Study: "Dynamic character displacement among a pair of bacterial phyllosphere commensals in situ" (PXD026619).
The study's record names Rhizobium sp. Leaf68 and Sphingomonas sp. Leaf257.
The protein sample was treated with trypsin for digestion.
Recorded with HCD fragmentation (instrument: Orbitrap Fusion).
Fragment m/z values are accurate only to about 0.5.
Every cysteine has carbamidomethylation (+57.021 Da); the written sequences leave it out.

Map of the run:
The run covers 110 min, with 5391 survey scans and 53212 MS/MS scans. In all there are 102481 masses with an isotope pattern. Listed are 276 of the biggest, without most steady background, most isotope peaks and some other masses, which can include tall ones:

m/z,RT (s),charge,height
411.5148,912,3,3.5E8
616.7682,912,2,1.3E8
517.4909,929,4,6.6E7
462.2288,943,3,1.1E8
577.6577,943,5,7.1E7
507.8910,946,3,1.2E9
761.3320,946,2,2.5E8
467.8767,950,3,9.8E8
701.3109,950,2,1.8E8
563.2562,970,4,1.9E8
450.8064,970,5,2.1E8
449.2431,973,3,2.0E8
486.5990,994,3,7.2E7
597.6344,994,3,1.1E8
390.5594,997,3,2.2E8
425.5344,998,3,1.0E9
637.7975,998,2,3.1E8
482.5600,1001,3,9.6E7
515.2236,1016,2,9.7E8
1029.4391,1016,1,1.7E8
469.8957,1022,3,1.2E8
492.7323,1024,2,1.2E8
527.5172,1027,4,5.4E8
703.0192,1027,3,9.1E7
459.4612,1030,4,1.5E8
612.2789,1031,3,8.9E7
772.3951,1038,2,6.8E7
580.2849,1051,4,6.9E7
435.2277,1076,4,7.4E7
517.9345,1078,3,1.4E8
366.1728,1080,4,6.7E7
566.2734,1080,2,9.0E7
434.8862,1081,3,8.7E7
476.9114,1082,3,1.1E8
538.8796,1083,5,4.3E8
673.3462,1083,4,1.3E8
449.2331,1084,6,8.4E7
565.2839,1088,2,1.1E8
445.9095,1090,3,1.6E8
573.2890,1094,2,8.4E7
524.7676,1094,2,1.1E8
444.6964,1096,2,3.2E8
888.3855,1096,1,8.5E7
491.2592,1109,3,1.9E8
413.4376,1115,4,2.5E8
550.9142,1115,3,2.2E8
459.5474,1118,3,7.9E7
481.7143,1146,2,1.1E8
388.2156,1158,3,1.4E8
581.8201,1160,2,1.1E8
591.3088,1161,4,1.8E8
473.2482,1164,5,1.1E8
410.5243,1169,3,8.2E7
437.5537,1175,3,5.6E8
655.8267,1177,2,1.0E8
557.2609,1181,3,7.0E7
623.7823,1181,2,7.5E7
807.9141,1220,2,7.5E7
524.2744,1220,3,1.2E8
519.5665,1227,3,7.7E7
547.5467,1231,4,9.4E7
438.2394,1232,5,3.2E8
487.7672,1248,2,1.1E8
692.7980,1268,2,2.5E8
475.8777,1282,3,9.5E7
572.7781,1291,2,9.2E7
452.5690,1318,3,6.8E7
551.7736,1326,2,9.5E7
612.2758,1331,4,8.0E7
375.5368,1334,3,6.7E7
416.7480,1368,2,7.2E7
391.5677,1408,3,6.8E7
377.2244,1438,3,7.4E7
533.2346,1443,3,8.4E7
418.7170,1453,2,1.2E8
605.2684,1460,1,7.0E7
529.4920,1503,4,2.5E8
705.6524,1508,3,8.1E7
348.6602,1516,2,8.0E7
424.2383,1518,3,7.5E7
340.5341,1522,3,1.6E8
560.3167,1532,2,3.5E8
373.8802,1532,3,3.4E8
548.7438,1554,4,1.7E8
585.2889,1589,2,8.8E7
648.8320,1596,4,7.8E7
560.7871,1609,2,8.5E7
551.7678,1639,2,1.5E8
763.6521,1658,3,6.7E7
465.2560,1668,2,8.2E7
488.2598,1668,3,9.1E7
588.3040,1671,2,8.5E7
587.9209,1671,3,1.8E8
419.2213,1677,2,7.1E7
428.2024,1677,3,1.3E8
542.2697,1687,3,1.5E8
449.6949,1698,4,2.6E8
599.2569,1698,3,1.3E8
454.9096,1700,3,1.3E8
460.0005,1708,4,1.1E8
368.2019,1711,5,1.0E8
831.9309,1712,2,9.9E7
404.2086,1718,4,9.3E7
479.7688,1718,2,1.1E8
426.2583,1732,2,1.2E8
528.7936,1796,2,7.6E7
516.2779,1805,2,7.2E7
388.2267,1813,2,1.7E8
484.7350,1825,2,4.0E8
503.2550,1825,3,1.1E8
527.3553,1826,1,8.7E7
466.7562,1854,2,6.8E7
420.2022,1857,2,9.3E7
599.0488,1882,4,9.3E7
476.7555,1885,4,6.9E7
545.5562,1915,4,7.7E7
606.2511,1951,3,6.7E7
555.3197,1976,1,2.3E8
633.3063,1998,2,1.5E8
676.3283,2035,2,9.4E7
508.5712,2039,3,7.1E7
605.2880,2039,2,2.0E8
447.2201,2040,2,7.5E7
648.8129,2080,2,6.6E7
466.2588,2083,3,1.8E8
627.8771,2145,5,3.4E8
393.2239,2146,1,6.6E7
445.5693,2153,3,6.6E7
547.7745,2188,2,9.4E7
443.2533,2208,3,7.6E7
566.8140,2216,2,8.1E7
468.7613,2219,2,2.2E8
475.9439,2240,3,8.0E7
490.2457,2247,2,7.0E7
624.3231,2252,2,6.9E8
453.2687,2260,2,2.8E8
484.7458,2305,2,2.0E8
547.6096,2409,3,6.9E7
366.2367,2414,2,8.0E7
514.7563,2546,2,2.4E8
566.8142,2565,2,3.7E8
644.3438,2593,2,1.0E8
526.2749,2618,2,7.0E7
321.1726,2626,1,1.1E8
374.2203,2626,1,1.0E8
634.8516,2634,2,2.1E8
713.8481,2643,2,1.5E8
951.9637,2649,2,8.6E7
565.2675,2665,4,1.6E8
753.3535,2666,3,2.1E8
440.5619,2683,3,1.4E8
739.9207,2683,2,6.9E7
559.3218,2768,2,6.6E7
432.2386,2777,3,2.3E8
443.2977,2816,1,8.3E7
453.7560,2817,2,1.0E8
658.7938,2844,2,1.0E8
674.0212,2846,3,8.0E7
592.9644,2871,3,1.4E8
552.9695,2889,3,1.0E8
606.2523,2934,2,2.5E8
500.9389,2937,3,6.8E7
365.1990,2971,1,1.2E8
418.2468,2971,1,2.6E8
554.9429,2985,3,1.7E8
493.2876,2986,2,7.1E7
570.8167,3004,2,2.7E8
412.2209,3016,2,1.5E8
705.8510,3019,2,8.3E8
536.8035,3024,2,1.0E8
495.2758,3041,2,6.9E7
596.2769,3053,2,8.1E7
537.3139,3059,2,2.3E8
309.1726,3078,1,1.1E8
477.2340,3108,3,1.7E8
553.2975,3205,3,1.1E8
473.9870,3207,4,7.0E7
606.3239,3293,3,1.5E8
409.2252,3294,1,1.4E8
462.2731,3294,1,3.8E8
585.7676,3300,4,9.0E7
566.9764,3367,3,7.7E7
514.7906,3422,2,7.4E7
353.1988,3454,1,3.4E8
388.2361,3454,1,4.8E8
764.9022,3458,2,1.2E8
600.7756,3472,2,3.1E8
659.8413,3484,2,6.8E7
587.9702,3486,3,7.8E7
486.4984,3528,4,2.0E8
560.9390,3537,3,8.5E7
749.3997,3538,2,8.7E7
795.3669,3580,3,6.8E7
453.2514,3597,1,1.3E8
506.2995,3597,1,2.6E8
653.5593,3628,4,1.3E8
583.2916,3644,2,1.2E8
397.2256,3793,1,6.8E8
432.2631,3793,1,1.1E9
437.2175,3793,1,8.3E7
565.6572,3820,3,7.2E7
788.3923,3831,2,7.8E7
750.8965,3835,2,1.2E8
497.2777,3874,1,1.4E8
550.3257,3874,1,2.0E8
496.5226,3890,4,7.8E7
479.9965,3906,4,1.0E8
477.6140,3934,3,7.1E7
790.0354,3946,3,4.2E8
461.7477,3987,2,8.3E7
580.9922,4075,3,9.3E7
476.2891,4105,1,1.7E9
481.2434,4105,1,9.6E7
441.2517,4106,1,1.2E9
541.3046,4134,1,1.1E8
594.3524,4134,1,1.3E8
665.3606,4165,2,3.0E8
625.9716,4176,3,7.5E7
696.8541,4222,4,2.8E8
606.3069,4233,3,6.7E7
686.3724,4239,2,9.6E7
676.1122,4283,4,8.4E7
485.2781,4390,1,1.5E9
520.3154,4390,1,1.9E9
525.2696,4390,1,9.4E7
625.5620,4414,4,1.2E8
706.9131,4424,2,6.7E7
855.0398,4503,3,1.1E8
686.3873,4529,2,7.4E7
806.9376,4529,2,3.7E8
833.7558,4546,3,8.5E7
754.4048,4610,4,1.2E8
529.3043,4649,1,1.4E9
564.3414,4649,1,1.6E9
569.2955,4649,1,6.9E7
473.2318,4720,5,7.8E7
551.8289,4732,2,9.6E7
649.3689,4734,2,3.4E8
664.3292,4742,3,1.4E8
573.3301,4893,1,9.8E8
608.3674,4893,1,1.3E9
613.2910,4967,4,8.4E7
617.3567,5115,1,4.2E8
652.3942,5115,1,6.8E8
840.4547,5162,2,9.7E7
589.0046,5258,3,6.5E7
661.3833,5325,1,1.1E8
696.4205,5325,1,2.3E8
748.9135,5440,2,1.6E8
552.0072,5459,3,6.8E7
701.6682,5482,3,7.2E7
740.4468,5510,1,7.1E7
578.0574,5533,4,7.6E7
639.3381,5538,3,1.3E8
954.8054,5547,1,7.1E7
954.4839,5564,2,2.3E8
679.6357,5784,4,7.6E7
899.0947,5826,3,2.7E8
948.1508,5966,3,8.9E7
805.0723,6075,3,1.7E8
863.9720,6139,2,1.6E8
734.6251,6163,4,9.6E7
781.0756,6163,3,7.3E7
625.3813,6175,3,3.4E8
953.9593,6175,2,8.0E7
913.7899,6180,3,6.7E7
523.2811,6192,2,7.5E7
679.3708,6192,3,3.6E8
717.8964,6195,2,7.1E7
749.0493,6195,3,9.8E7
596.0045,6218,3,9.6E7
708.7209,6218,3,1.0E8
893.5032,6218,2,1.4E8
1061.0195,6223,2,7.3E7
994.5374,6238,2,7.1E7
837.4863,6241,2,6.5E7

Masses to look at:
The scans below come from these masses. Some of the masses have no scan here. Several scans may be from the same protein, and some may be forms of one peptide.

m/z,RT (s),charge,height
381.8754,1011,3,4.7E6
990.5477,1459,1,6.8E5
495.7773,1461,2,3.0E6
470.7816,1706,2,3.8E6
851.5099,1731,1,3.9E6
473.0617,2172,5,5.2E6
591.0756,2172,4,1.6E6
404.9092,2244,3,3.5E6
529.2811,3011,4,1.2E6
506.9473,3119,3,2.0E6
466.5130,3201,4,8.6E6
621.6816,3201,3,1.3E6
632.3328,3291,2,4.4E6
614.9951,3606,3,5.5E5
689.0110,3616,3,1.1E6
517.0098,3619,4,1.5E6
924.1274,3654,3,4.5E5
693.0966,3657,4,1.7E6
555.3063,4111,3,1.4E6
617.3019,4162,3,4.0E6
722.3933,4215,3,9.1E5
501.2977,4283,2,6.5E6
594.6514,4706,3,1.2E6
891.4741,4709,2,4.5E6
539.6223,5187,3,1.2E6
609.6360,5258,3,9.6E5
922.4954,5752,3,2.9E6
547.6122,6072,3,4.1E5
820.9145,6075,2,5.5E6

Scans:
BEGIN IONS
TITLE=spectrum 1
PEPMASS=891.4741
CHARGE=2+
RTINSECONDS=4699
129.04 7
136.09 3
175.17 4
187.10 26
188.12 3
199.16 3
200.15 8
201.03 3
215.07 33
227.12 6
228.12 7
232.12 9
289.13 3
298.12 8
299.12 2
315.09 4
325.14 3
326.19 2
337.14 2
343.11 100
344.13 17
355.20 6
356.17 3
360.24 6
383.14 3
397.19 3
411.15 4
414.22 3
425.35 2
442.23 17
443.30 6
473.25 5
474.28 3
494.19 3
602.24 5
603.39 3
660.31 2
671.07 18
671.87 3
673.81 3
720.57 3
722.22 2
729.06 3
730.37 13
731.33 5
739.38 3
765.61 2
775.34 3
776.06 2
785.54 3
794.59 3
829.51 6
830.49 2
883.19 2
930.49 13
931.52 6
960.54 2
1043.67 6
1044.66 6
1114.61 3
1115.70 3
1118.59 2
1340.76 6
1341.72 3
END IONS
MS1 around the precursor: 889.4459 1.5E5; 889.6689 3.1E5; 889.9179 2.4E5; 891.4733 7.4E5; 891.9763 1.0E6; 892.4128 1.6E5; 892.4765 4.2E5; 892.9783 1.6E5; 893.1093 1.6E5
Match: DVQVPEAITVQELANR
Posterior probability: 0.99
From: Translation initiation factor IF-2 (infB, A0A7Y7QVK8, Sphingomonas sanguinis)
Interpreted peaks: 175.17: y(1) | 187.10: a(2) | 215.07: b(2) | 289.13: y(2) | 315.09: a(3) | 325.14: b(3)-H2O | 343.11: b(3) | 360.24: y(3) | 414.22: a(4) | 442.23: b(4) | 443.30: b(4) 13C | 473.25: y(4) | 602.24: y(5) | 671.07: y(12)++ | 720.57: y(13)++ | 730.37: y(6) | 731.33: y(6) 13C | 739.38: b(7) | 829.51: y(7) | 830.49: y(7) 13C | 930.49: y(8) | 931.52: y(8) 13C | 1043.67: y(9) | 1114.61: y(10) | 1340.76: y(12) | 1341.72: y(12) 13C

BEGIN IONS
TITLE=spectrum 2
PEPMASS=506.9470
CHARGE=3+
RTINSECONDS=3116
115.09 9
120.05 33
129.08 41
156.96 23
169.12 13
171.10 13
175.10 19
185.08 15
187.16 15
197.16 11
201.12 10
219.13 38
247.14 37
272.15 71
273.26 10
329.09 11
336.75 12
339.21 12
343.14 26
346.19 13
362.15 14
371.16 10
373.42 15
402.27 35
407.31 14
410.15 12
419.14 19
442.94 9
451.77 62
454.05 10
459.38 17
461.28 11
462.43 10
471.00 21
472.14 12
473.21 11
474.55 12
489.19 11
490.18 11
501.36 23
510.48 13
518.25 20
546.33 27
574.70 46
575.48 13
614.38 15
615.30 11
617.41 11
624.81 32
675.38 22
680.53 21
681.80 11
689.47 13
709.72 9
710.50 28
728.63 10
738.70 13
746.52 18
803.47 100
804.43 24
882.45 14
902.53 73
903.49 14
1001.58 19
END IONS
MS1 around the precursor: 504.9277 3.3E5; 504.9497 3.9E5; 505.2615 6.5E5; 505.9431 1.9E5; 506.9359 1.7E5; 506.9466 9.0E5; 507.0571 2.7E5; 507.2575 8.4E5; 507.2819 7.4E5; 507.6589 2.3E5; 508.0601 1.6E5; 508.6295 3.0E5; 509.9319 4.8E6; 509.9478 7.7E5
Match: VGDVFVVGAESGKVR
Posterior probability: 0.99
From: Translation initiation factor IF-2 (infB, A0A7Y7QVK8, Sphingomonas sanguinis)
Interpreted peaks: 120.05: immonium F | 129.08: a(2) | 175.10: y(1) | 272.15: b(3) | 371.16: b(4) | 402.27: y(3) | 451.77: y(9)++ | 459.38: y(4) | 518.25: b(5) | 546.33: y(5) | 574.70: y(11)++ | 614.38: b(13)-H2O++ | 617.41: b(6) | 624.81: y(12)++ | 675.38: y(6) | 681.80: y(13)++ | 710.50: y(14)++ | 746.52: y(7) | 803.47: y(8) | 804.43: y(8) 13C | 902.53: y(9) | 903.49: y(9) 13C | 1001.58: y(10)

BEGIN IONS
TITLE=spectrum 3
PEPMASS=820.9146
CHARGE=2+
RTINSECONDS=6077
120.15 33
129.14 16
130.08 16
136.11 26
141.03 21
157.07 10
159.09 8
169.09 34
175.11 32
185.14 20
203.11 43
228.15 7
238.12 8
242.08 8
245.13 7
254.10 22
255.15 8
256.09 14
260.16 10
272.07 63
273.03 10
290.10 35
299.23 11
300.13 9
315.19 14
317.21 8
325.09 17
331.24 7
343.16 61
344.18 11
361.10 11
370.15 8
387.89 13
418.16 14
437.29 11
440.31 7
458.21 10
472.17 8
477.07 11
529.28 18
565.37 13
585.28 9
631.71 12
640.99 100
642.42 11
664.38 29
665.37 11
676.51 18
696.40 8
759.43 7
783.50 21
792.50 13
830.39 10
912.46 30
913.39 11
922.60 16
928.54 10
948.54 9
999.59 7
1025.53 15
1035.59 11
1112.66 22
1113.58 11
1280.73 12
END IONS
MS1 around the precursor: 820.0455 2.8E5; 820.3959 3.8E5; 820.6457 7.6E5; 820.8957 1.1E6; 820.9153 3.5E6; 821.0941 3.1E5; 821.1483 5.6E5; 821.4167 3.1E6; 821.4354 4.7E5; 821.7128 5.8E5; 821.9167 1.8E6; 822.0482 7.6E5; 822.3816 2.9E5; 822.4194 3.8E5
Match: TTSAPASLESMFSALK
Posterior probability: 0.99
From: Translation initiation factor IF-2 (infB, A0A7Y7QVK8, Sphingomonas sanguinis)
Interpreted peaks: 120.15: immonium F | 129.14: y(1)-H2O | 175.11: a(2) | 185.14: b(2)-H2O | 203.11: b(2) | 260.16: y(2) | 272.07: b(3)-H2O | 290.10: b(3) | 331.24: y(3) | 343.16: b(4)-H2O | 361.10: b(4) | 418.16: y(4) | 440.31: b(5)-H2O | 458.21: b(5) | 529.28: b(6) | 565.37: y(5) | 640.99: y(12)++ | 676.51: y(13)++ | 696.40: y(6) | 783.50: y(7) | 830.39: a(9) | 912.46: y(8) | 913.39: y(8) 13C | 1025.53: y(9) | 1112.66: y(10) | 1113.58: y(10) 13C | 1280.73: y(12)

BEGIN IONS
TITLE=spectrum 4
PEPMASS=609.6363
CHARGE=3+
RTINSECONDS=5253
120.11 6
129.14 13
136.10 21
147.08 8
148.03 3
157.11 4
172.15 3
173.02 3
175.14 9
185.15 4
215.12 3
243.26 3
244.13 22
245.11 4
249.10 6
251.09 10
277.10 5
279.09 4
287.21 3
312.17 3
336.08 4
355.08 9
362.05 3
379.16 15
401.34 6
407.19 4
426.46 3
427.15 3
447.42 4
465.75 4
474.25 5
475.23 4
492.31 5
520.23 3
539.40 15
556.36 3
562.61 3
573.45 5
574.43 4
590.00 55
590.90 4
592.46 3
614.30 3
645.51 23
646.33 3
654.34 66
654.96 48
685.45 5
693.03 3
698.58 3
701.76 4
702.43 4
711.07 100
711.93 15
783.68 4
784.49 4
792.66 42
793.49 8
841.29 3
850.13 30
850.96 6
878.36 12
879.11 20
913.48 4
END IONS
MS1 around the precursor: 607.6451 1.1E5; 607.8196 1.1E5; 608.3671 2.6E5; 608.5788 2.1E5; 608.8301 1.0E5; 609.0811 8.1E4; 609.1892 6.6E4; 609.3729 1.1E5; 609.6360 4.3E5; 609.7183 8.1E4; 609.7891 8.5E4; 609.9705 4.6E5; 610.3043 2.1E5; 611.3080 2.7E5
Match: AGDYLETFEVELRER
Posterior probability: 0.99
From: a variant or close relative of Translation initiation factor IF-2 (infB, A0A7Y7QVK8, Sphingomonas sanguinis)
Interpreted peaks: 120.11: immonium F | 129.14: b(2) | 136.10: immonium Y | 175.14: y(1) | 244.13: b(3) | 379.16: a(4) | 407.19: b(4) | 465.75: y(7)++ | 520.23: b(5) | 539.40: y(8)++ | 556.36: y(4)-NH3 | 573.45: y(4) | 590.00: y(9)++ | 645.51: y(10)-H2O++ | 654.34: y(10)++ | 702.43: y(5) | 711.07: y(11)++ | 792.66: y(12)++ | 850.13: y(13)++ | 878.36: y(14)++

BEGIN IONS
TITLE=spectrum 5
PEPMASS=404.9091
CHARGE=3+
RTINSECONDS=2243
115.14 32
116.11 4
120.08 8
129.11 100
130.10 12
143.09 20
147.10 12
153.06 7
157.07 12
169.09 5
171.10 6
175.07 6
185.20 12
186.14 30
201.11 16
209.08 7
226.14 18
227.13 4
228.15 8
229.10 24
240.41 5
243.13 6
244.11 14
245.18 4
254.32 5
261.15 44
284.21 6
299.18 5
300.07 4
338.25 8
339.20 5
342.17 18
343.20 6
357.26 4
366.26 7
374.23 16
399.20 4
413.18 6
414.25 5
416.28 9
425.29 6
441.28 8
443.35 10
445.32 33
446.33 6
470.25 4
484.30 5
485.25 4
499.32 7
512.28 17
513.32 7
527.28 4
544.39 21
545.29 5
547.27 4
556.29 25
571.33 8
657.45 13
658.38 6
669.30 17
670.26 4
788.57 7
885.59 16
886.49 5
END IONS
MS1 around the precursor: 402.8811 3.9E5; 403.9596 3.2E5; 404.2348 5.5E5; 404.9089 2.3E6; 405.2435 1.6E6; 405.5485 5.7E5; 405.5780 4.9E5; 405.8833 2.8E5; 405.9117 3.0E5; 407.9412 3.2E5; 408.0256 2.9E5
Match: AAGKPMIVAINK
Posterior probability: 0.99
From: Translation initiation factor IF-2 (infB, A0A7Y7QVK8, Sphingomonas sanguinis)
Interpreted peaks: 115.14: a(2) | 129.11: y(1)-H2O | 143.09: b(2) | 147.10: y(1) | 243.13: y(2)-H2O | 244.11: y(2)-NH3 | 261.15: y(2) | 357.26: y(3)-NH3 | 374.23: y(3) | 425.29: b(5) | 443.35: y(8)++ | 445.32: y(4) | 446.33: y(4) 13C | 544.39: y(5) | 545.29: y(5) 13C | 556.29: b(6) | 571.33: y(11)++ | 657.45: y(6) | 658.38: y(6) 13C | 669.30: b(7) | 670.26: b(7) 13C | 788.57: y(7) | 885.59: y(8) | 886.49: y(8) 13C

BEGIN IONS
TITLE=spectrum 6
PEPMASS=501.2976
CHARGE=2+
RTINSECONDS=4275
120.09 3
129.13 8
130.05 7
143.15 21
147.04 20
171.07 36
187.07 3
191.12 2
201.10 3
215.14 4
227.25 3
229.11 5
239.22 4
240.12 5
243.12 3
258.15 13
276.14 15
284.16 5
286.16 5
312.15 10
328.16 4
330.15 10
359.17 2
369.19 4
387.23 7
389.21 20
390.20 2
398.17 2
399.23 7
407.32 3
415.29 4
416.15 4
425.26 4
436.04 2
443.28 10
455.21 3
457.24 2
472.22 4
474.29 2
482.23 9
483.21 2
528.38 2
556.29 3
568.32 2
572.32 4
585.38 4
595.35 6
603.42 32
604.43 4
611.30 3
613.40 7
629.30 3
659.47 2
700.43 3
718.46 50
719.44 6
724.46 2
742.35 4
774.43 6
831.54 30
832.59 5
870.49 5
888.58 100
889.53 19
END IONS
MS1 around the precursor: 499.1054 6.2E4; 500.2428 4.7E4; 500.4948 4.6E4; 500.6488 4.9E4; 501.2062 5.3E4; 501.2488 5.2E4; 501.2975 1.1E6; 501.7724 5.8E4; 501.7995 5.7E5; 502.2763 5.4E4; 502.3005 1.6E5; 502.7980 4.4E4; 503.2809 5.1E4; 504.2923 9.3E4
Match: IGLDTLIEK
Posterior probability: 0.99
From: Translation initiation factor IF-2 (infB, A0A7Y7QVK8, Sphingomonas sanguinis)
Interpreted peaks: 129.13: y(1)-H2O | 143.15: a(2) | 147.04: y(1) | 171.07: b(2) | 258.15: y(2)-H2O | 276.14: y(2) | 284.16: b(3) | 389.21: y(3) | 390.20: y(3) 13C | 399.23: b(4) | 482.23: b(5)-H2O | 483.21: b(5)-H2O 13C | 595.35: b(6)-H2O | 603.42: y(5) | 604.43: y(5) 13C | 613.40: b(6) | 700.43: y(6)-H2O | 718.46: y(6) | 719.44: y(6) 13C | 831.54: y(7) | 832.59: y(7) 13C | 870.49: y(8)-H2O | 888.58: y(8) | 889.53: y(8) 13C

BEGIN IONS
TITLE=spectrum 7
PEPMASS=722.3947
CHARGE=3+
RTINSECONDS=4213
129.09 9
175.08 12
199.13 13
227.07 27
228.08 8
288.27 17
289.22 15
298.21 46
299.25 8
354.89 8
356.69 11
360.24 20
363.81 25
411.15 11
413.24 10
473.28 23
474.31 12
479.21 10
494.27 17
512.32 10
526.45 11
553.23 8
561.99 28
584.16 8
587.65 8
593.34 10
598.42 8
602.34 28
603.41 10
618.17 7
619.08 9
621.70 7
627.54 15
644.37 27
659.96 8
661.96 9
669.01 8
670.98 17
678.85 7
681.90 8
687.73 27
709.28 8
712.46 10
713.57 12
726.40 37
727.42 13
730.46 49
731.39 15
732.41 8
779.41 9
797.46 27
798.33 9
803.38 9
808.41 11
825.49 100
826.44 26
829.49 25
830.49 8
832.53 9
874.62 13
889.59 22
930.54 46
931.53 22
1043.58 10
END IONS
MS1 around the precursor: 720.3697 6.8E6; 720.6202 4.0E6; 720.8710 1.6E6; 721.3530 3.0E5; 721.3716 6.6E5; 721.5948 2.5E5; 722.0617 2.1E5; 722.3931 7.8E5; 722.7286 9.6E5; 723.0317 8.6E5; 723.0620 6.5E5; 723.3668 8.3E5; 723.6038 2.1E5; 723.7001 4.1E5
Relative to scan 1, this peptide measures about 383.23 Da heavier. Shared peaks include scan 1's y(3), y(4), y(5), y(6), y(7), y(8), y(9) and y(12)++. Moved by the same mass: that scan's b(2) to 598.42 (b(5) here), b(3) to 726.40 (b(6) here), b(4) to 825.49 (b(7) here).
Match: QVRDVQVPEAITVQELANR
Posterior probability: 0.99
From: Translation initiation factor IF-2 (infB, A0A7Y7QVK8, Sphingomonas sanguinis)
Interpreted peaks: 175.08: y(1) | 289.22: y(2) | 360.24: y(3) | 363.81: b(6)++ | 413.24: b(7)++ | 473.28: y(4) | 526.45: b(9)++ | 561.99: b(10)++ | 598.42: b(5) | 602.34: y(5) | 603.41: y(5) 13C | 659.96: b(12)-H2O++ | 669.01: b(12)++ | 670.98: y(12)++ | 726.40: b(6) | 727.42: b(6) 13C | 730.46: y(6) | 731.39: y(6) 13C | 797.46: a(7) | 825.49: b(7) | 826.44: b(7) 13C | 829.49: y(7) | 830.49: y(7) 13C | 930.54: y(8) | 931.53: y(8) 13C | 1043.58: y(9)

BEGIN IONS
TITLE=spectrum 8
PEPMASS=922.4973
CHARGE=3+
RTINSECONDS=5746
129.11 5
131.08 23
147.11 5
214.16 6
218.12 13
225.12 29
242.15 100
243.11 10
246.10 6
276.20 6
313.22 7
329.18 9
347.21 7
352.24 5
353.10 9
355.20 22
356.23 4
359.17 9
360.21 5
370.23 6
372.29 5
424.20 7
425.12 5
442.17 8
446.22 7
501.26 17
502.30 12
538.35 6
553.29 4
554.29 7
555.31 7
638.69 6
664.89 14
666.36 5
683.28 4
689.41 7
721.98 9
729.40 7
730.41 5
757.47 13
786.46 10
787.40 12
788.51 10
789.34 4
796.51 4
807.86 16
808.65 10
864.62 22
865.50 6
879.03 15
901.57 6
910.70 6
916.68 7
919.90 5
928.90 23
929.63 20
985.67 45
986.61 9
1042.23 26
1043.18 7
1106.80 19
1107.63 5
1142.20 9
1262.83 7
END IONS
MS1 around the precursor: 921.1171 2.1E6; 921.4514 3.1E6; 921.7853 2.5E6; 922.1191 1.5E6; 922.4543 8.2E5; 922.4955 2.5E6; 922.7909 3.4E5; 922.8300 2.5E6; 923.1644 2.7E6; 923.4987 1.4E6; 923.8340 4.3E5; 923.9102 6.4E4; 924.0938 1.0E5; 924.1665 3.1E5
Match: IQLQAELLELTANPDRAAEGSVVEAK
Posterior probability: 0.99
From: Translation initiation factor IF-2 (infB, A0A7Y7QVK8, Sphingomonas sanguinis)
Interpreted peaks: 129.11: y(1)-H2O | 147.11: y(1) | 214.16: a(2) | 218.12: y(2) | 225.12: b(2)-NH3 | 242.15: b(2) | 329.18: y(3)-H2O | 347.21: y(3) | 355.20: b(3) | 356.23: b(3) 13C | 446.22: y(4) | 554.29: b(5) | 664.89: y(13)++ | 666.36: b(6)-NH3 | 683.28: b(6) | 689.41: y(7) | 721.98: y(14)++ | 757.47: y(15)++ | 796.51: b(7) | 807.86: y(16)++ | 864.62: y(17)++ | 916.68: precursor-H2O+++ | 928.90: y(18)++ | 985.67: y(19)++ | 1042.23: y(20)++ | 1106.80: y(21)++ | 1142.20: y(22)++ | 1262.83: y(24)++

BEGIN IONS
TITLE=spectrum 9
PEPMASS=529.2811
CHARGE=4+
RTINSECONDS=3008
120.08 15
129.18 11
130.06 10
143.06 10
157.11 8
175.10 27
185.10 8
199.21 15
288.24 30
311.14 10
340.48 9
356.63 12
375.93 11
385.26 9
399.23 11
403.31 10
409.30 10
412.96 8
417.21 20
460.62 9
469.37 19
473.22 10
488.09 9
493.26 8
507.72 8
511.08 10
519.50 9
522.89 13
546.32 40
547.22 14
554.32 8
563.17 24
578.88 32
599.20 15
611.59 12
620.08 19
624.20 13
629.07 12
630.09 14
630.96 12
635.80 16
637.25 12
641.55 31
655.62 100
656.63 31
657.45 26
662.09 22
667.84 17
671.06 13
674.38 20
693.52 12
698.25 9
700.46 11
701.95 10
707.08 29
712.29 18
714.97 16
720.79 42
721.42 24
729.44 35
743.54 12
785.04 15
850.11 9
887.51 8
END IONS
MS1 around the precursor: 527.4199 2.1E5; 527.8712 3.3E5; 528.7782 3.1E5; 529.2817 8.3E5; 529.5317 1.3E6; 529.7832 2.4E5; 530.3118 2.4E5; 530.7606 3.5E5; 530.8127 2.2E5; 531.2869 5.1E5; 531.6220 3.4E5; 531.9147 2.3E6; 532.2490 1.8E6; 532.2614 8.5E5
Match: LLREAEEQRLAMQEEIR
Posterior probability: 0.99
From: Translation initiation factor IF-2 (infB, A0A7Y7QVK8, Sphingomonas sanguinis)
Interpreted peaks: 157.11: y(1)-H2O | 175.10: y(1) | 199.21: a(2) | 288.24: y(2) | 399.23: y(3)-H2O | 403.31: y(6)++ | 417.21: y(3) | 546.32: y(4) | 547.22: y(4) 13C | 554.32: b(9)-H2O++ | 620.08: b(10)++ | 637.25: y(10)++ | 655.62: b(11)++ | 674.38: y(5) | 701.95: y(11)++ | 720.79: b(12)++ | 785.04: b(13)++

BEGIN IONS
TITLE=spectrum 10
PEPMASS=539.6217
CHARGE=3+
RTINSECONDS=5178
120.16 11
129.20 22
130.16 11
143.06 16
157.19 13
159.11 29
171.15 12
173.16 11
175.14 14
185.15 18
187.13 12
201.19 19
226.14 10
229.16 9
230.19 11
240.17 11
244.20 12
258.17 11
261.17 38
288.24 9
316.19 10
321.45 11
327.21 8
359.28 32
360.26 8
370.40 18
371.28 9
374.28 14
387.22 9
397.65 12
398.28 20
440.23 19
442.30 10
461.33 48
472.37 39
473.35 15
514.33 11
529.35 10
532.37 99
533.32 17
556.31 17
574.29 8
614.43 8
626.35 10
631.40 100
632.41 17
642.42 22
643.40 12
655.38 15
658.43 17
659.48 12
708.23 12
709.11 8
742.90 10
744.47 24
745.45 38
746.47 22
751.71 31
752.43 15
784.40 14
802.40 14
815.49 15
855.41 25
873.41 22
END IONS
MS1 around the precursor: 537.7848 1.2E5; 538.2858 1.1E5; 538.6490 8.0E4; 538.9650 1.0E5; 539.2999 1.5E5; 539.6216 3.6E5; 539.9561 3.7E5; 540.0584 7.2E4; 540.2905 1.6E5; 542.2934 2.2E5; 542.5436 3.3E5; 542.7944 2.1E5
Match: ADTQGTVEAIVASINK
Posterior probability: 0.99
From: Translation initiation factor IF-2 (infB, A0A7Y7QVK8, Sphingomonas sanguinis)
Interpreted peaks: 159.11: a(2) | 187.13: b(2) | 244.20: y(2)-NH3 | 261.17: y(2) | 288.24: b(3) | 374.28: y(3) | 461.33: y(4) | 514.33: y(5)-H2O | 532.37: y(5) | 533.32: y(5) 13C | 574.29: b(6) | 631.40: y(6) | 632.41: y(6) 13C | 744.47: y(7) | 784.40: b(8)-H2O | 802.40: b(8) | 815.49: y(8) | 855.41: b(9)-H2O | 873.41: b(9)

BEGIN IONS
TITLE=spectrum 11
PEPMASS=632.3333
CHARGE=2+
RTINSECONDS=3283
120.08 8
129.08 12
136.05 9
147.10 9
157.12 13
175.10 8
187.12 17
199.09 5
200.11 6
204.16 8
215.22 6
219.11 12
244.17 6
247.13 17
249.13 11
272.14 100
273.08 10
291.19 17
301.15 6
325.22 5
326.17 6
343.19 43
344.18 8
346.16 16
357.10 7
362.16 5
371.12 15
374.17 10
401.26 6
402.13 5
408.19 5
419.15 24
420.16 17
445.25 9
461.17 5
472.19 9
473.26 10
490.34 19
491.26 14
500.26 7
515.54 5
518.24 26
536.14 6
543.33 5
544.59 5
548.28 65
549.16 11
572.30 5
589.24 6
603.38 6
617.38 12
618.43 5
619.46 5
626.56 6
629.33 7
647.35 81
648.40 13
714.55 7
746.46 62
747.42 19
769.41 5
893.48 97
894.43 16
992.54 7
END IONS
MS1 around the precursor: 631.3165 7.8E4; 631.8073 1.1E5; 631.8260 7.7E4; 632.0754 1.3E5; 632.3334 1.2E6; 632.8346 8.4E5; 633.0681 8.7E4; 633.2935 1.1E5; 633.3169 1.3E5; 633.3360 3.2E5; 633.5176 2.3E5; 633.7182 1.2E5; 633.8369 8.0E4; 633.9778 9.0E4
Against scan 2, this peptide measures about 255.17 Da lighter. The peaks in common include that scan's b(3), b(4), b(5) and b(6). Shifted by that mass: that scan's y(3) to 147.10 (y(1) here), y(4) to 204.16 (y(2) here), y(5) to 291.19 (y(3) here), y(7) to 491.26 (y(5) here), y(8) to 548.28 (y(6) here).
Match: VGDVFVVGAESGK
Posterior probability: 0.99
From: Translation initiation factor IF-2 (infB, A0A7Y7QVK8, Sphingomonas sanguinis)
Interpreted peaks: 120.08: immonium F | 129.08: a(2) or y(1)-H2O | 147.10: y(1) | 157.12: b(2) | 187.12: y(2)-NH3 | 204.16: y(2) | 244.17: a(3) | 272.14: b(3) | 291.19: y(3) | 343.19: a(4) | 371.12: b(4) | 374.17: y(8)++ | 473.26: y(5)-H2O | 490.34: a(5) | 491.26: y(5) | 500.26: b(5)-H2O | 518.24: b(5) | 548.28: y(6) | 549.16: y(6) 13C | 617.38: b(6) | 618.43: b(6) 13C | 629.33: y(7)-H2O | 647.35: y(7) | 648.40: y(7) 13C | 746.46: y(8) | 747.42: y(8) 13C | 893.48: y(9) | 894.43: y(9) 13C | 992.54: y(10)

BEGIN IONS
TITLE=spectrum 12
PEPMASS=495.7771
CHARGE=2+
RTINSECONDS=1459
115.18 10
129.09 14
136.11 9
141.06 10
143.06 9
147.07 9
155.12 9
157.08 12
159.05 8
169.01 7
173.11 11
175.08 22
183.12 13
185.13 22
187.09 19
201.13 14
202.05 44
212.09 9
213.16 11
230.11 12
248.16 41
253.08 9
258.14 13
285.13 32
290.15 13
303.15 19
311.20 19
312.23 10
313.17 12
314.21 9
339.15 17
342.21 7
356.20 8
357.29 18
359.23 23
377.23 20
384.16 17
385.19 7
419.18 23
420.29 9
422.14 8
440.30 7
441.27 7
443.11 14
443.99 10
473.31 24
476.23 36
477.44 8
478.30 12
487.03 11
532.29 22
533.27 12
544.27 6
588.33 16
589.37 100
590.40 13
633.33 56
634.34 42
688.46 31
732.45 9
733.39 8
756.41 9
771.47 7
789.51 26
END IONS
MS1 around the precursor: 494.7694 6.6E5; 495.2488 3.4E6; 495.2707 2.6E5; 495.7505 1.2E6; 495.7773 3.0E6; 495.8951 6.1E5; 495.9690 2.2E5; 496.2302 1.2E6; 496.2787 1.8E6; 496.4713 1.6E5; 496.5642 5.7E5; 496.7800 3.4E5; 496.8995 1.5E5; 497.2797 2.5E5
Match: SNTVIVETK
Posterior probability: 0.99
From: Translation initiation factor IF-2 (infB, A0A7Y7QVK8, Sphingomonas sanguinis)
Interpreted peaks: 129.09: y(1)-H2O | 147.07: y(1) | 185.13: b(2)-NH3 | 202.05: b(2) | 248.16: y(2) | 285.13: b(3)-H2O | 303.15: b(3) | 359.23: y(3)-H2O | 377.23: y(3) | 384.16: b(4)-H2O | 476.23: y(4) | 487.03: precursor-H2O++ | 589.37: y(5) | 590.40: y(5) 13C | 688.46: y(6) | 771.47: y(7)-H2O | 789.51: y(7)

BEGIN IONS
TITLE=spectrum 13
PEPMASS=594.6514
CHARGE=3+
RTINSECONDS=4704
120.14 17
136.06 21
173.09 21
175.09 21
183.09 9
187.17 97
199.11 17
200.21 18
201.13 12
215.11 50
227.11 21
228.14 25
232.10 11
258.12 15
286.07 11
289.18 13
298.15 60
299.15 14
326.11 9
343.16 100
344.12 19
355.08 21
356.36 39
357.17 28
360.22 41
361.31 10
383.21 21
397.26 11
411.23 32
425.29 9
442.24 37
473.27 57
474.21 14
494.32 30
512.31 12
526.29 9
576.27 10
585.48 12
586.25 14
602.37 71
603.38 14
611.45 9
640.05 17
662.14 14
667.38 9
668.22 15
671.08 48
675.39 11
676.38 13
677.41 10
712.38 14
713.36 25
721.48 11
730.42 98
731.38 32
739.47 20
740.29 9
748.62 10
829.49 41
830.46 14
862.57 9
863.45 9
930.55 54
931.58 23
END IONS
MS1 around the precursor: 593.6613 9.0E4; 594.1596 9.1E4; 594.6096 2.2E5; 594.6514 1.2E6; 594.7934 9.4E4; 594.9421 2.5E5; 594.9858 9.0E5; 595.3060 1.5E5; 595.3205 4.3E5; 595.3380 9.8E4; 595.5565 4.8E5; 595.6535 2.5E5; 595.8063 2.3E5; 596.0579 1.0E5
The same neutral mass as scan 1, in a different charge state and at about the same time. The peaks in common include that scan's y(2), y(3), y(4), y(5), y(6), y(7), y(8) and y(12)++.
Match: DVQVPEAITVQELANR
Posterior probability: 0.99
From: Translation initiation factor IF-2 (infB, A0A7Y7QVK8, Sphingomonas sanguinis)
Interpreted peaks: 175.09: y(1) | 187.17: a(2) | 215.11: b(2) | 289.18: y(2) | 326.11: b(3)-NH3 | 343.16: b(3) | 360.22: y(3) | 361.31: y(3) 13C | 442.24: b(4) | 473.27: y(4) | 474.21: y(4) 13C | 602.37: y(5) | 603.38: y(5) 13C | 671.08: y(12)++ | 713.36: y(6)-NH3 | 730.42: y(6) | 731.38: y(6) 13C | 739.47: b(7) | 740.29: b(7) 13C | 829.49: y(7) | 830.46: y(7) 13C | 930.55: y(8) | 931.58: y(8) 13C

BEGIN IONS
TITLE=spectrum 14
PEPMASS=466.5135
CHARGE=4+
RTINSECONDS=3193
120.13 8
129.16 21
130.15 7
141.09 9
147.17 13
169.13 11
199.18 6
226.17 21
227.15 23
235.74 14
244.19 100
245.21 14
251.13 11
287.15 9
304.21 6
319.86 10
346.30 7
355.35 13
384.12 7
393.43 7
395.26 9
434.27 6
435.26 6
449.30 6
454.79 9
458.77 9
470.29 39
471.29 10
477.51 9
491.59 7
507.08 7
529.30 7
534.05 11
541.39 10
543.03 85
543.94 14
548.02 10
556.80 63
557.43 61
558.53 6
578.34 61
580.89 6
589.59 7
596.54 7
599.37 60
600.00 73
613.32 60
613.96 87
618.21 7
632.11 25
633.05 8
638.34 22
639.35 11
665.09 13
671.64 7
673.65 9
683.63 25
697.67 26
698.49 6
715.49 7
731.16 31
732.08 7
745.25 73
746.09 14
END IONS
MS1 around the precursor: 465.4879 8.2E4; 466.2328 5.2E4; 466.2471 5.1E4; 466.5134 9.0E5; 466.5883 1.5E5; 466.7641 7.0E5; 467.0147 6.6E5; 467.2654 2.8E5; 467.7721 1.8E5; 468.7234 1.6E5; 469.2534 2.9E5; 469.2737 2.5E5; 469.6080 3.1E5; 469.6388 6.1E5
Match: MFRPVERPVIPAPEPK
Posterior probability: 0.99
From: a variant or close relative of Translation initiation factor IF-2 (infB, A0A7Y7QVK8, Sphingomonas sanguinis)
Interpreted peaks: 120.13: immonium F | 129.16: y(1)-H2O | 147.17: y(1) | 226.17: y(2)-H2O | 227.15: y(2)-NH3 | 235.74: y(4)++ | 244.19: y(2) | 251.13: a(2) | 319.86: y(6)++ | 435.26: b(3) | 458.77: b(7)++ | 470.29: y(4) | 471.29: y(4) 13C | 541.39: y(5) | 548.02: b(9)-H2O++ | 556.80: b(9)++ | 578.34: y(15)+++ | 613.32: b(10)++ | 638.34: y(6) | 639.35: y(6) 13C | 697.67: b(12)++

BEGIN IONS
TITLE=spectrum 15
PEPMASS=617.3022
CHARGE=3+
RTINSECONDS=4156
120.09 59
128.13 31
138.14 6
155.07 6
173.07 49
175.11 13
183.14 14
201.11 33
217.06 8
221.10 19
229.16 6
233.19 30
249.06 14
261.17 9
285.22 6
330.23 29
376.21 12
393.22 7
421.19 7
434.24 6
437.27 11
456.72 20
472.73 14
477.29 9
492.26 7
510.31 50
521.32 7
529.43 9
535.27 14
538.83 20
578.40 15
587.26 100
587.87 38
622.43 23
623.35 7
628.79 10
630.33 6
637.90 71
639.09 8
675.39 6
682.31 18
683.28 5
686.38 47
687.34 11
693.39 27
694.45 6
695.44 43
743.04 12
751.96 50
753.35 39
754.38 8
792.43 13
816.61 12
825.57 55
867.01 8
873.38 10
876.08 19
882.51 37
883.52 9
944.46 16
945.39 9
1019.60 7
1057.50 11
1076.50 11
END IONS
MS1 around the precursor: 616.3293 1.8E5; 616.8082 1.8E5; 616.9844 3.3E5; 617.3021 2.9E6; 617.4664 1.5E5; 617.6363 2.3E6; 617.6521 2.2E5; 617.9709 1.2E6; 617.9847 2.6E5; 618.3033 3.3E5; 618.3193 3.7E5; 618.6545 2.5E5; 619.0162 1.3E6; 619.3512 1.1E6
Match: VTFLDTPGHEAFTQMR
Posterior probability: 0.99
From: Translation initiation factor IF-2 (infB, A0A7Y7QVK8, Sphingomonas sanguinis)
Interpreted peaks: 120.09: immonium F | 173.07: a(2) | 175.11: y(1) | 183.14: b(2)-H2O | 201.11: b(2) | 330.23: b(3)-H2O | 434.24: y(3) | 510.31: y(8)++ | 535.27: y(4) | 538.83: y(9)++ | 578.40: y(10)-H2O++ or y(15)-H2O+++ | 587.26: y(10)++ | 628.79: y(11)-H2O++ | 637.90: y(11)++ | 682.31: y(5) | 683.28: y(5) 13C | 695.44: y(12)++ | 743.04: y(13)-H2O++ | 751.96: y(13)++ | 753.35: y(6) | 754.38: y(6) 13C | 816.61: y(14)-H2O++ | 825.57: y(14)++ | 867.01: y(15)-H2O++ | 876.08: y(15)++ | 882.51: y(7) | 883.52: y(7) 13C | 1019.60: y(8) | 1076.50: y(9)

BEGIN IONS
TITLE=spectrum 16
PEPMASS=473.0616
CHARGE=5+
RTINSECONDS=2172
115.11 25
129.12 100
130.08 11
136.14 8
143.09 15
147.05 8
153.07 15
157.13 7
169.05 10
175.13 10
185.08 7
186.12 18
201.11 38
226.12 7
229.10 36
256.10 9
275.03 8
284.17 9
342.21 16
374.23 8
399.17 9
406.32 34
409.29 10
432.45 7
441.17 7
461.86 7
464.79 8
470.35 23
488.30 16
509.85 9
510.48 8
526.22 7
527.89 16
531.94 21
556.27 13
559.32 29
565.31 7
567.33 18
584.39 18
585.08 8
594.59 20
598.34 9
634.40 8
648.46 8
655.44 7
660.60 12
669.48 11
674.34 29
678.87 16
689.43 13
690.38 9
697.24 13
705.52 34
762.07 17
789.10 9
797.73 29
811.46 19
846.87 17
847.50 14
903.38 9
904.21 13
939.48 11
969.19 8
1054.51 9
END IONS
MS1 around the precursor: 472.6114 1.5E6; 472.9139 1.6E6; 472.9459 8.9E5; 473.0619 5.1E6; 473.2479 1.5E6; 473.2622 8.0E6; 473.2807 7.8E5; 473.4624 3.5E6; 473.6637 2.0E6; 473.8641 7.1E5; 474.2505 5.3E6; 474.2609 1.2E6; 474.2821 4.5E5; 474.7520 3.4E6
Compared with scan 5, this peptide measures about 1148.57 Da heavier. Recurring here: scan 5's b(2), b(6) and b(7).
Match: AAGKPMIVAINKIDKHDANAQR
Posterior probability: 0.99
From: Translation initiation factor IF-2 (infB, A0A7Y7QVK8, Sphingomonas sanguinis)
Interpreted peaks: 115.11: a(2) | 143.09: b(2) | 157.13: y(1)-H2O | 175.13: y(1) | 374.23: y(3) | 406.32: y(7)++ | 470.35: y(8)++ or y(4)-H2O | 488.30: y(4) | 527.89: y(9)++ | 556.27: b(6) | 559.32: y(5) | 565.31: y(15)+++ | 584.39: y(10)++ | 598.34: b(12)++ | 648.46: y(11)++ | 669.48: b(7) | 674.34: y(6) | 705.52: y(12)++ | 762.07: y(13)++ | 797.73: y(14)++ | 811.46: y(7) | 846.87: y(15)++ | 903.38: y(16)++ | 939.48: y(8) | 969.19: y(17)++ | 1054.51: y(9)

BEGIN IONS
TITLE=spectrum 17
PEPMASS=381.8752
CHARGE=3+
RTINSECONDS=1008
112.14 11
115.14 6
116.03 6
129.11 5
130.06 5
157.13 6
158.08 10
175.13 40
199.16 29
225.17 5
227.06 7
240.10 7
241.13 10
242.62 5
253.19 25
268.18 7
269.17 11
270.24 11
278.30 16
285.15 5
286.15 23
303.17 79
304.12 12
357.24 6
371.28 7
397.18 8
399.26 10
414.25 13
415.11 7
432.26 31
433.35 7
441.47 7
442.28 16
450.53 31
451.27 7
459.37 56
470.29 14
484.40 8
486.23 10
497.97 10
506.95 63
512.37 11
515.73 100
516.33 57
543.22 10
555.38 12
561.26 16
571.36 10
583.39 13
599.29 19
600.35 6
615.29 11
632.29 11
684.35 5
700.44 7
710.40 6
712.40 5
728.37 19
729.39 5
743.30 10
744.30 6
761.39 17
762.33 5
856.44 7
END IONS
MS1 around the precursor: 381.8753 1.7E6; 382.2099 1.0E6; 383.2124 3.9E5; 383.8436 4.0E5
Match: LLREAEEQR
Posterior probability: 0.99
From: Translation initiation factor IF-2 (infB, A0A7Y7QVK8, Sphingomonas sanguinis)
Interpreted peaks: 157.13: y(1)-H2O | 158.08: y(1)-NH3 | 175.13: y(1) | 199.16: a(2) | 227.06: b(2) | 285.15: y(2)-H2O | 286.15: y(2)-NH3 | 303.17: y(2) | 414.25: y(3)-H2O | 432.26: y(3) | 433.35: y(3) 13C | 459.37: y(7)++ | 506.95: y(8)-H2O++ | 512.37: b(4) | 515.73: y(8)++ | 543.22: y(4)-H2O | 561.26: y(4) | 583.39: b(5) | 615.29: y(5)-NH3 | 632.29: y(5) | 712.40: b(6) | 743.30: y(6)-H2O | 761.39: y(6) | 762.33: y(6) 13C

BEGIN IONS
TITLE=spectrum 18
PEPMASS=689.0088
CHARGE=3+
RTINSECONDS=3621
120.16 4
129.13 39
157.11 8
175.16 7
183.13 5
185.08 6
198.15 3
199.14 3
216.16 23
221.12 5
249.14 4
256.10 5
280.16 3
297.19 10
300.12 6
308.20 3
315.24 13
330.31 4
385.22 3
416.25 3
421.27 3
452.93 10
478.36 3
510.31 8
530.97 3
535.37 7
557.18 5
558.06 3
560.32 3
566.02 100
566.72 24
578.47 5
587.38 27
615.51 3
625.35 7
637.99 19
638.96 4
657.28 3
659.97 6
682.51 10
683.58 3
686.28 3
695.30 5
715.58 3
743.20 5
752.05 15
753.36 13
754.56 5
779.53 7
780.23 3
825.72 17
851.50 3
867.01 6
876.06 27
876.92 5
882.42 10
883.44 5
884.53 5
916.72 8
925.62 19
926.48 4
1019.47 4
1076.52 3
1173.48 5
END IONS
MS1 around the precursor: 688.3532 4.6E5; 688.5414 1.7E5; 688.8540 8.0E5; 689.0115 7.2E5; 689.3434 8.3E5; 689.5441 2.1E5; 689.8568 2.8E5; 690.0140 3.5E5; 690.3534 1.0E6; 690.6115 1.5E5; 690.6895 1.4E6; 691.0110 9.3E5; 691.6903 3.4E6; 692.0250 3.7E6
Relative to scan 15, the neutral mass is about 215.12 Da heavier. The peaks in common include that scan's y(8)++, y(9), y(10)++, y(11)++, y(12)++, y(13)++, y(14)++ and y(15)++.
Match: SKVTFLDTPGHEAFTQMR
Posterior probability: 0.99
From: Translation initiation factor IF-2 (infB, A0A7Y7QVK8, Sphingomonas sanguinis)
Interpreted peaks: 120.16: immonium F | 157.11: y(1)-H2O | 175.16: y(1) | 198.15: b(2)-H2O | 216.16: b(2) | 297.19: b(3)-H2O | 315.24: b(3) | 510.31: y(8)++ | 587.38: y(10)++ | 637.99: y(11)++ | 682.51: y(5) | 683.58: y(5) 13C | 695.30: y(12)++ | 752.05: y(13)++ | 753.36: y(6) | 825.72: y(14)++ | 876.06: y(15)++ | 882.42: y(7) | 883.44: y(7) 13C | 925.62: y(16)++ | 1019.47: y(8) | 1076.52: y(9) | 1173.48: y(10)

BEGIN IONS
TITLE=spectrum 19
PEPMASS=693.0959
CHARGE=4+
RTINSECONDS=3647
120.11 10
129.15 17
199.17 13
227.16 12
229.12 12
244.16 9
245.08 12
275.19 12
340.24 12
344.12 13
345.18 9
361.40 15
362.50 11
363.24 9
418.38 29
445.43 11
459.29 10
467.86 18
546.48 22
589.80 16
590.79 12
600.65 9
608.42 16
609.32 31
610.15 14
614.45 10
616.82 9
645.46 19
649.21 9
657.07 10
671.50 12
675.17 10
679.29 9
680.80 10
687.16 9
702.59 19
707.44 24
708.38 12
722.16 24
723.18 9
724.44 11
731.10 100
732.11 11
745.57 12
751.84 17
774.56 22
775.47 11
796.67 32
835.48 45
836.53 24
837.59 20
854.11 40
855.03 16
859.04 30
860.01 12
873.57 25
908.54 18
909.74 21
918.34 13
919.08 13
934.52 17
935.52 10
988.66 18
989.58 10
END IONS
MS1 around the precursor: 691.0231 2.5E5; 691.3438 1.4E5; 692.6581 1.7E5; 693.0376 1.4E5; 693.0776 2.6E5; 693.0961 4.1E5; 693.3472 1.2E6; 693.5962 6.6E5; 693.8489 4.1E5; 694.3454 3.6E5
Match: LLEHDVQVEDMGGETQDVEVSALKK
Posterior probability: 0.99
From: Translation initiation factor IF-2 (infB, A0A7Y7QVK8, Sphingomonas sanguinis)
Interpreted peaks: 129.15: y(1)-H2O | 227.16: b(2) | 275.19: y(2) | 418.38: b(7)++ | 467.86: b(8)++ | 546.48: y(5) | 589.80: b(10)++ | 608.42: b(5) | 609.32: y(11)++ | 645.46: y(6) | 702.59: y(13)++ | 707.44: b(6) | 708.38: b(6) 13C | 731.10: y(14)++ | 774.56: y(7) | 775.47: y(7) 13C | 796.67: y(15)++ | 835.48: b(7) | 836.53: b(7) 13C | 854.11: y(16)++ | 873.57: y(8) | 934.52: b(8) | 935.52: b(8) 13C | 988.66: y(9) | 989.58: y(9) 13C

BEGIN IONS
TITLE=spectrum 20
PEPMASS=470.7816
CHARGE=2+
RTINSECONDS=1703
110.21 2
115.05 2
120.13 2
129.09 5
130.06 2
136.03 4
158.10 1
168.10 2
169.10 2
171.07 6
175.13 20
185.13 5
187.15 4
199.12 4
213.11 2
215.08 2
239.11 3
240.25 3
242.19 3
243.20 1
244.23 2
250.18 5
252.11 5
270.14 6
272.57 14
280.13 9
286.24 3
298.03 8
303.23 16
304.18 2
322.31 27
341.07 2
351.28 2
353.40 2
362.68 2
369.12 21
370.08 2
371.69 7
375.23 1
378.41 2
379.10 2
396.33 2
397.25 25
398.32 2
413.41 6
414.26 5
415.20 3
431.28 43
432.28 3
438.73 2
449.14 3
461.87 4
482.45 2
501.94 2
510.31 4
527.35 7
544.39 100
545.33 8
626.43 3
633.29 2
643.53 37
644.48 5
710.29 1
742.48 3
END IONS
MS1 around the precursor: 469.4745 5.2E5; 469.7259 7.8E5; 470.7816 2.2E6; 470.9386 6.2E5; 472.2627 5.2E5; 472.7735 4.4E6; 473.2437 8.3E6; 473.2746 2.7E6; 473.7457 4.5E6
Match: (pyro)-QSVVLQKR
Posterior probability: 0.99
From: Translation initiation factor IF-2 (infB, A0A7Y7QVK8, Sphingomonas sanguinis)
Interpreted peaks: 171.07: a(2) | 175.13: y(1) | 199.12: b(2) | 270.14: a(3) | 272.57: y(4)++ | 280.13: b(3)-H2O | 286.24: y(2)-NH3 | 298.03: b(3) | 303.23: y(2) | 322.31: y(5)++ | 397.25: b(4) | 398.32: b(4) 13C | 431.28: y(3) | 432.28: y(3) 13C | 461.87: precursor-H2O++ | 510.31: b(5) | 527.35: y(4)-NH3 | 544.39: y(4) | 545.33: y(4) 13C | 626.43: y(5)-NH3 | 643.53: y(5) | 644.48: y(5) 13C | 742.48: y(6)

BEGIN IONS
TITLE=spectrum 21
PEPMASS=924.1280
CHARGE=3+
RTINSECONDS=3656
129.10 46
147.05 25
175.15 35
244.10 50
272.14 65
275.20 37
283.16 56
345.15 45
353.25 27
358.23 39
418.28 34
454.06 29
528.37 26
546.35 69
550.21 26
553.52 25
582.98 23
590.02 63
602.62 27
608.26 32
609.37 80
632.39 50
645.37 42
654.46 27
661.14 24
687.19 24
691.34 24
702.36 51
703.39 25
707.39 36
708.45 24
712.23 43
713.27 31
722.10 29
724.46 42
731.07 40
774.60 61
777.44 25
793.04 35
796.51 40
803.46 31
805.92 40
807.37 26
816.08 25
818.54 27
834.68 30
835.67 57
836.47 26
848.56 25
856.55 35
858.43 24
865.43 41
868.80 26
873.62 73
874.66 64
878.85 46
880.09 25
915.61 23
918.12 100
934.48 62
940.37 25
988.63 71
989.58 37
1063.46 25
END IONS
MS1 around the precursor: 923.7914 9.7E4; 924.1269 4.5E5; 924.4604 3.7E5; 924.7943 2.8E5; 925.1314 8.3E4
Match: LLEHDVQVEDMGGETQDVEVSALKK with an M+1 precursor
Posterior probability: 0.99
From: Translation initiation factor IF-2 (infB, A0A7Y7QVK8, Sphingomonas sanguinis)
Interpreted peaks: 129.10: y(1)-H2O | 147.05: y(1) | 275.20: y(2) | 418.28: b(7)++ | 528.37: y(5)-H2O | 546.35: y(5) | 590.02: b(10)++ | 608.26: b(5) | 645.37: y(6) | 702.36: y(13)++ | 707.39: b(6) | 712.23: b(13)++ | 731.07: y(14)++ | 774.60: y(7) | 796.51: y(15)++ | 818.54: b(15)-H2O++ or b(7)-NH3 | 835.67: b(7) | 836.47: b(7) 13C | 848.56: y(23)+++ | 873.62: y(8) | 918.12: precursor-H2O+++ | 934.48: b(8) | 988.63: y(9) | 989.58: y(9) 13C | 1063.46: b(9) or b(19)++

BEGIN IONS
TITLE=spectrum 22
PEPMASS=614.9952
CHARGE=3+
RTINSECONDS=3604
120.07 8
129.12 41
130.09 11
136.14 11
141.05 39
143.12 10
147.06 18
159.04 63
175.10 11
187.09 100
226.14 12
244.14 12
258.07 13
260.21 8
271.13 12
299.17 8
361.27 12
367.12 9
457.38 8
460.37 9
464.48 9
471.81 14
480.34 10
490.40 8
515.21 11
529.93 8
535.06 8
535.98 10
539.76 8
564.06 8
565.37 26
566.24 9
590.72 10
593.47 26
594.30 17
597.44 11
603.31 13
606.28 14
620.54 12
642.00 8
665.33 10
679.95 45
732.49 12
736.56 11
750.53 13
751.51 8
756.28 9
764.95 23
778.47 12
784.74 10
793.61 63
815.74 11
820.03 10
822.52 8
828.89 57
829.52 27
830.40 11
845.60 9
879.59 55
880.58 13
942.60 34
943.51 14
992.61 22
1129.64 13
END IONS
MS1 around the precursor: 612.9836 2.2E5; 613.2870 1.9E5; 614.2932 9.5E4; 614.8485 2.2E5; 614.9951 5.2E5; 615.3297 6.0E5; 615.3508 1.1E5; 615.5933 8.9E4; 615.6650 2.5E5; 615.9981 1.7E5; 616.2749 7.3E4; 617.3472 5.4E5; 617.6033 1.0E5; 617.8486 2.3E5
Match: GEAGGITQHIGAYQVTLK
Posterior probability: 0.99
From: Translation initiation factor IF-2 (infB, A0A7Y7QVK8, Sphingomonas sanguinis)
Interpreted peaks: 129.12: y(1)-H2O | 136.14: immonium Y | 147.06: y(1) | 159.04: a(2) | 187.09: b(2) | 258.07: b(3) | 260.21: y(2) | 361.27: y(3) | 457.38: a(6) | 460.37: y(4) | 565.37: y(10)++ | 679.95: y(12)++ | 736.56: y(13)++ | 764.95: y(14)++ | 793.61: y(15)++ | 822.52: y(7) | 828.89: y(16)++ | 879.59: y(8) | 880.58: y(8) 13C | 992.61: y(9) | 1129.64: y(10)

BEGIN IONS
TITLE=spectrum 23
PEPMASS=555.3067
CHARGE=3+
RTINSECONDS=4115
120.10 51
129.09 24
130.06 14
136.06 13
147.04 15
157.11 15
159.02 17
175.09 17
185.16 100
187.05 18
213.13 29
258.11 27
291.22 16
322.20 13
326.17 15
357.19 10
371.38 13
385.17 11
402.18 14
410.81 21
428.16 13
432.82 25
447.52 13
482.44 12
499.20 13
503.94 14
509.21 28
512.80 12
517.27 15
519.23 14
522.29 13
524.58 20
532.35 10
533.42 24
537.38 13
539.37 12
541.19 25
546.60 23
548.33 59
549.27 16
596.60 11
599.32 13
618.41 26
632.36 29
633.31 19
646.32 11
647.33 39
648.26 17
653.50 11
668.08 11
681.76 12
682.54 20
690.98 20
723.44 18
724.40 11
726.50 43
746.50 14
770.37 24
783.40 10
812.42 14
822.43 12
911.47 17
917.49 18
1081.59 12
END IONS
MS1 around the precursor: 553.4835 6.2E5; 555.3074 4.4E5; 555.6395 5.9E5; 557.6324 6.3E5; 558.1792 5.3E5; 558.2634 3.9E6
Match: GTLKVGDVFVVGAESGK with an M+1 precursor
Posterior probability: 0.99
From: Translation initiation factor IF-2 (infB, A0A7Y7QVK8, Sphingomonas sanguinis)
Interpreted peaks: 120.10: immonium F | 129.09: y(1)-H2O | 147.04: y(1) | 159.02: b(2) | 187.05: y(2)-NH3 | 291.22: y(3) | 402.18: y(4)-H2O | 447.52: y(9)++ | 548.33: y(6) | 549.27: y(6) 13C | 632.36: y(13)++ | 647.33: y(7) | 648.26: y(7) 13C | 746.50: y(8) | 770.37: b(8) | 917.49: b(9)

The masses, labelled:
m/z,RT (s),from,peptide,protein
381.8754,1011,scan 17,LLREAEEQR,infB
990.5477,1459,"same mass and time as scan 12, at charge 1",SNTVIVETK,infB
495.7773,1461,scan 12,SNTVIVETK,infB
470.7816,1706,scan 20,(pyro)-QSVVLQKR,infB
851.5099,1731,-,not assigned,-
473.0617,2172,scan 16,AAGKPMIVAINKIDKHDANAQR,infB
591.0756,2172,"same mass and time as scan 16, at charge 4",AAGKPMIVAINKIDKHDANAQR,infB
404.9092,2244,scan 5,AAGKPMIVAINK,infB
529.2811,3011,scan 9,LLREAEEQRLAMQEEIR,infB
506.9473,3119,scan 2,VGDVFVVGAESGKVR,infB
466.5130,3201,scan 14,MFRPVERPVIPAPEPK,a variant or close relative of infB
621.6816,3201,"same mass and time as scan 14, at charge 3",MFRPVERPVIPAPEPK,a variant or close relative of infB
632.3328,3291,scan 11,VGDVFVVGAESGK,infB
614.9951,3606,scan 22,GEAGGITQHIGAYQVTLK,infB
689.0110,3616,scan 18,SKVTFLDTPGHEAFTQMR,infB
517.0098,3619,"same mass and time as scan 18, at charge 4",SKVTFLDTPGHEAFTQMR,infB
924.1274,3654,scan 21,LLEHDVQVEDMGGETQDVEVSALKK with an M+1 precursor,infB
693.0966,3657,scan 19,LLEHDVQVEDMGGETQDVEVSALKK,infB
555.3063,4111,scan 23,GTLKVGDVFVVGAESGK with an M+1 precursor,infB
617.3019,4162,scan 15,VTFLDTPGHEAFTQMR,infB
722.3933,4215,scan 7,QVRDVQVPEAITVQELANR,infB
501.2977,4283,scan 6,IGLDTLIEK,infB
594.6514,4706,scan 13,DVQVPEAITVQELANR,infB
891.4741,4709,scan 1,DVQVPEAITVQELANR,infB
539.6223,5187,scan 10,ADTQGTVEAIVASINK,infB
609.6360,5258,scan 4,AGDYLETFEVELRER,a variant or close relative of infB
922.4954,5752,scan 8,IQLQAELLELTANPDRAAEGSVVEAK,infB
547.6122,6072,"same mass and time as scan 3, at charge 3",TTSAPASLESMFSALK,infB
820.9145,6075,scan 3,TTSAPASLESMFSALK,infB

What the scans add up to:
- Scans 1, 2, 3, 4, 5, 6, 7, 8, 9, 10, 11, 12, 13, 14, 15, 16, 17, 18, 19, 20, 21, 22 and 23: 21 peptides of Translation initiation factor IF-2 (infB, A0A7Y7QVK8, Sphingomonas sanguinis) or of its close relatives.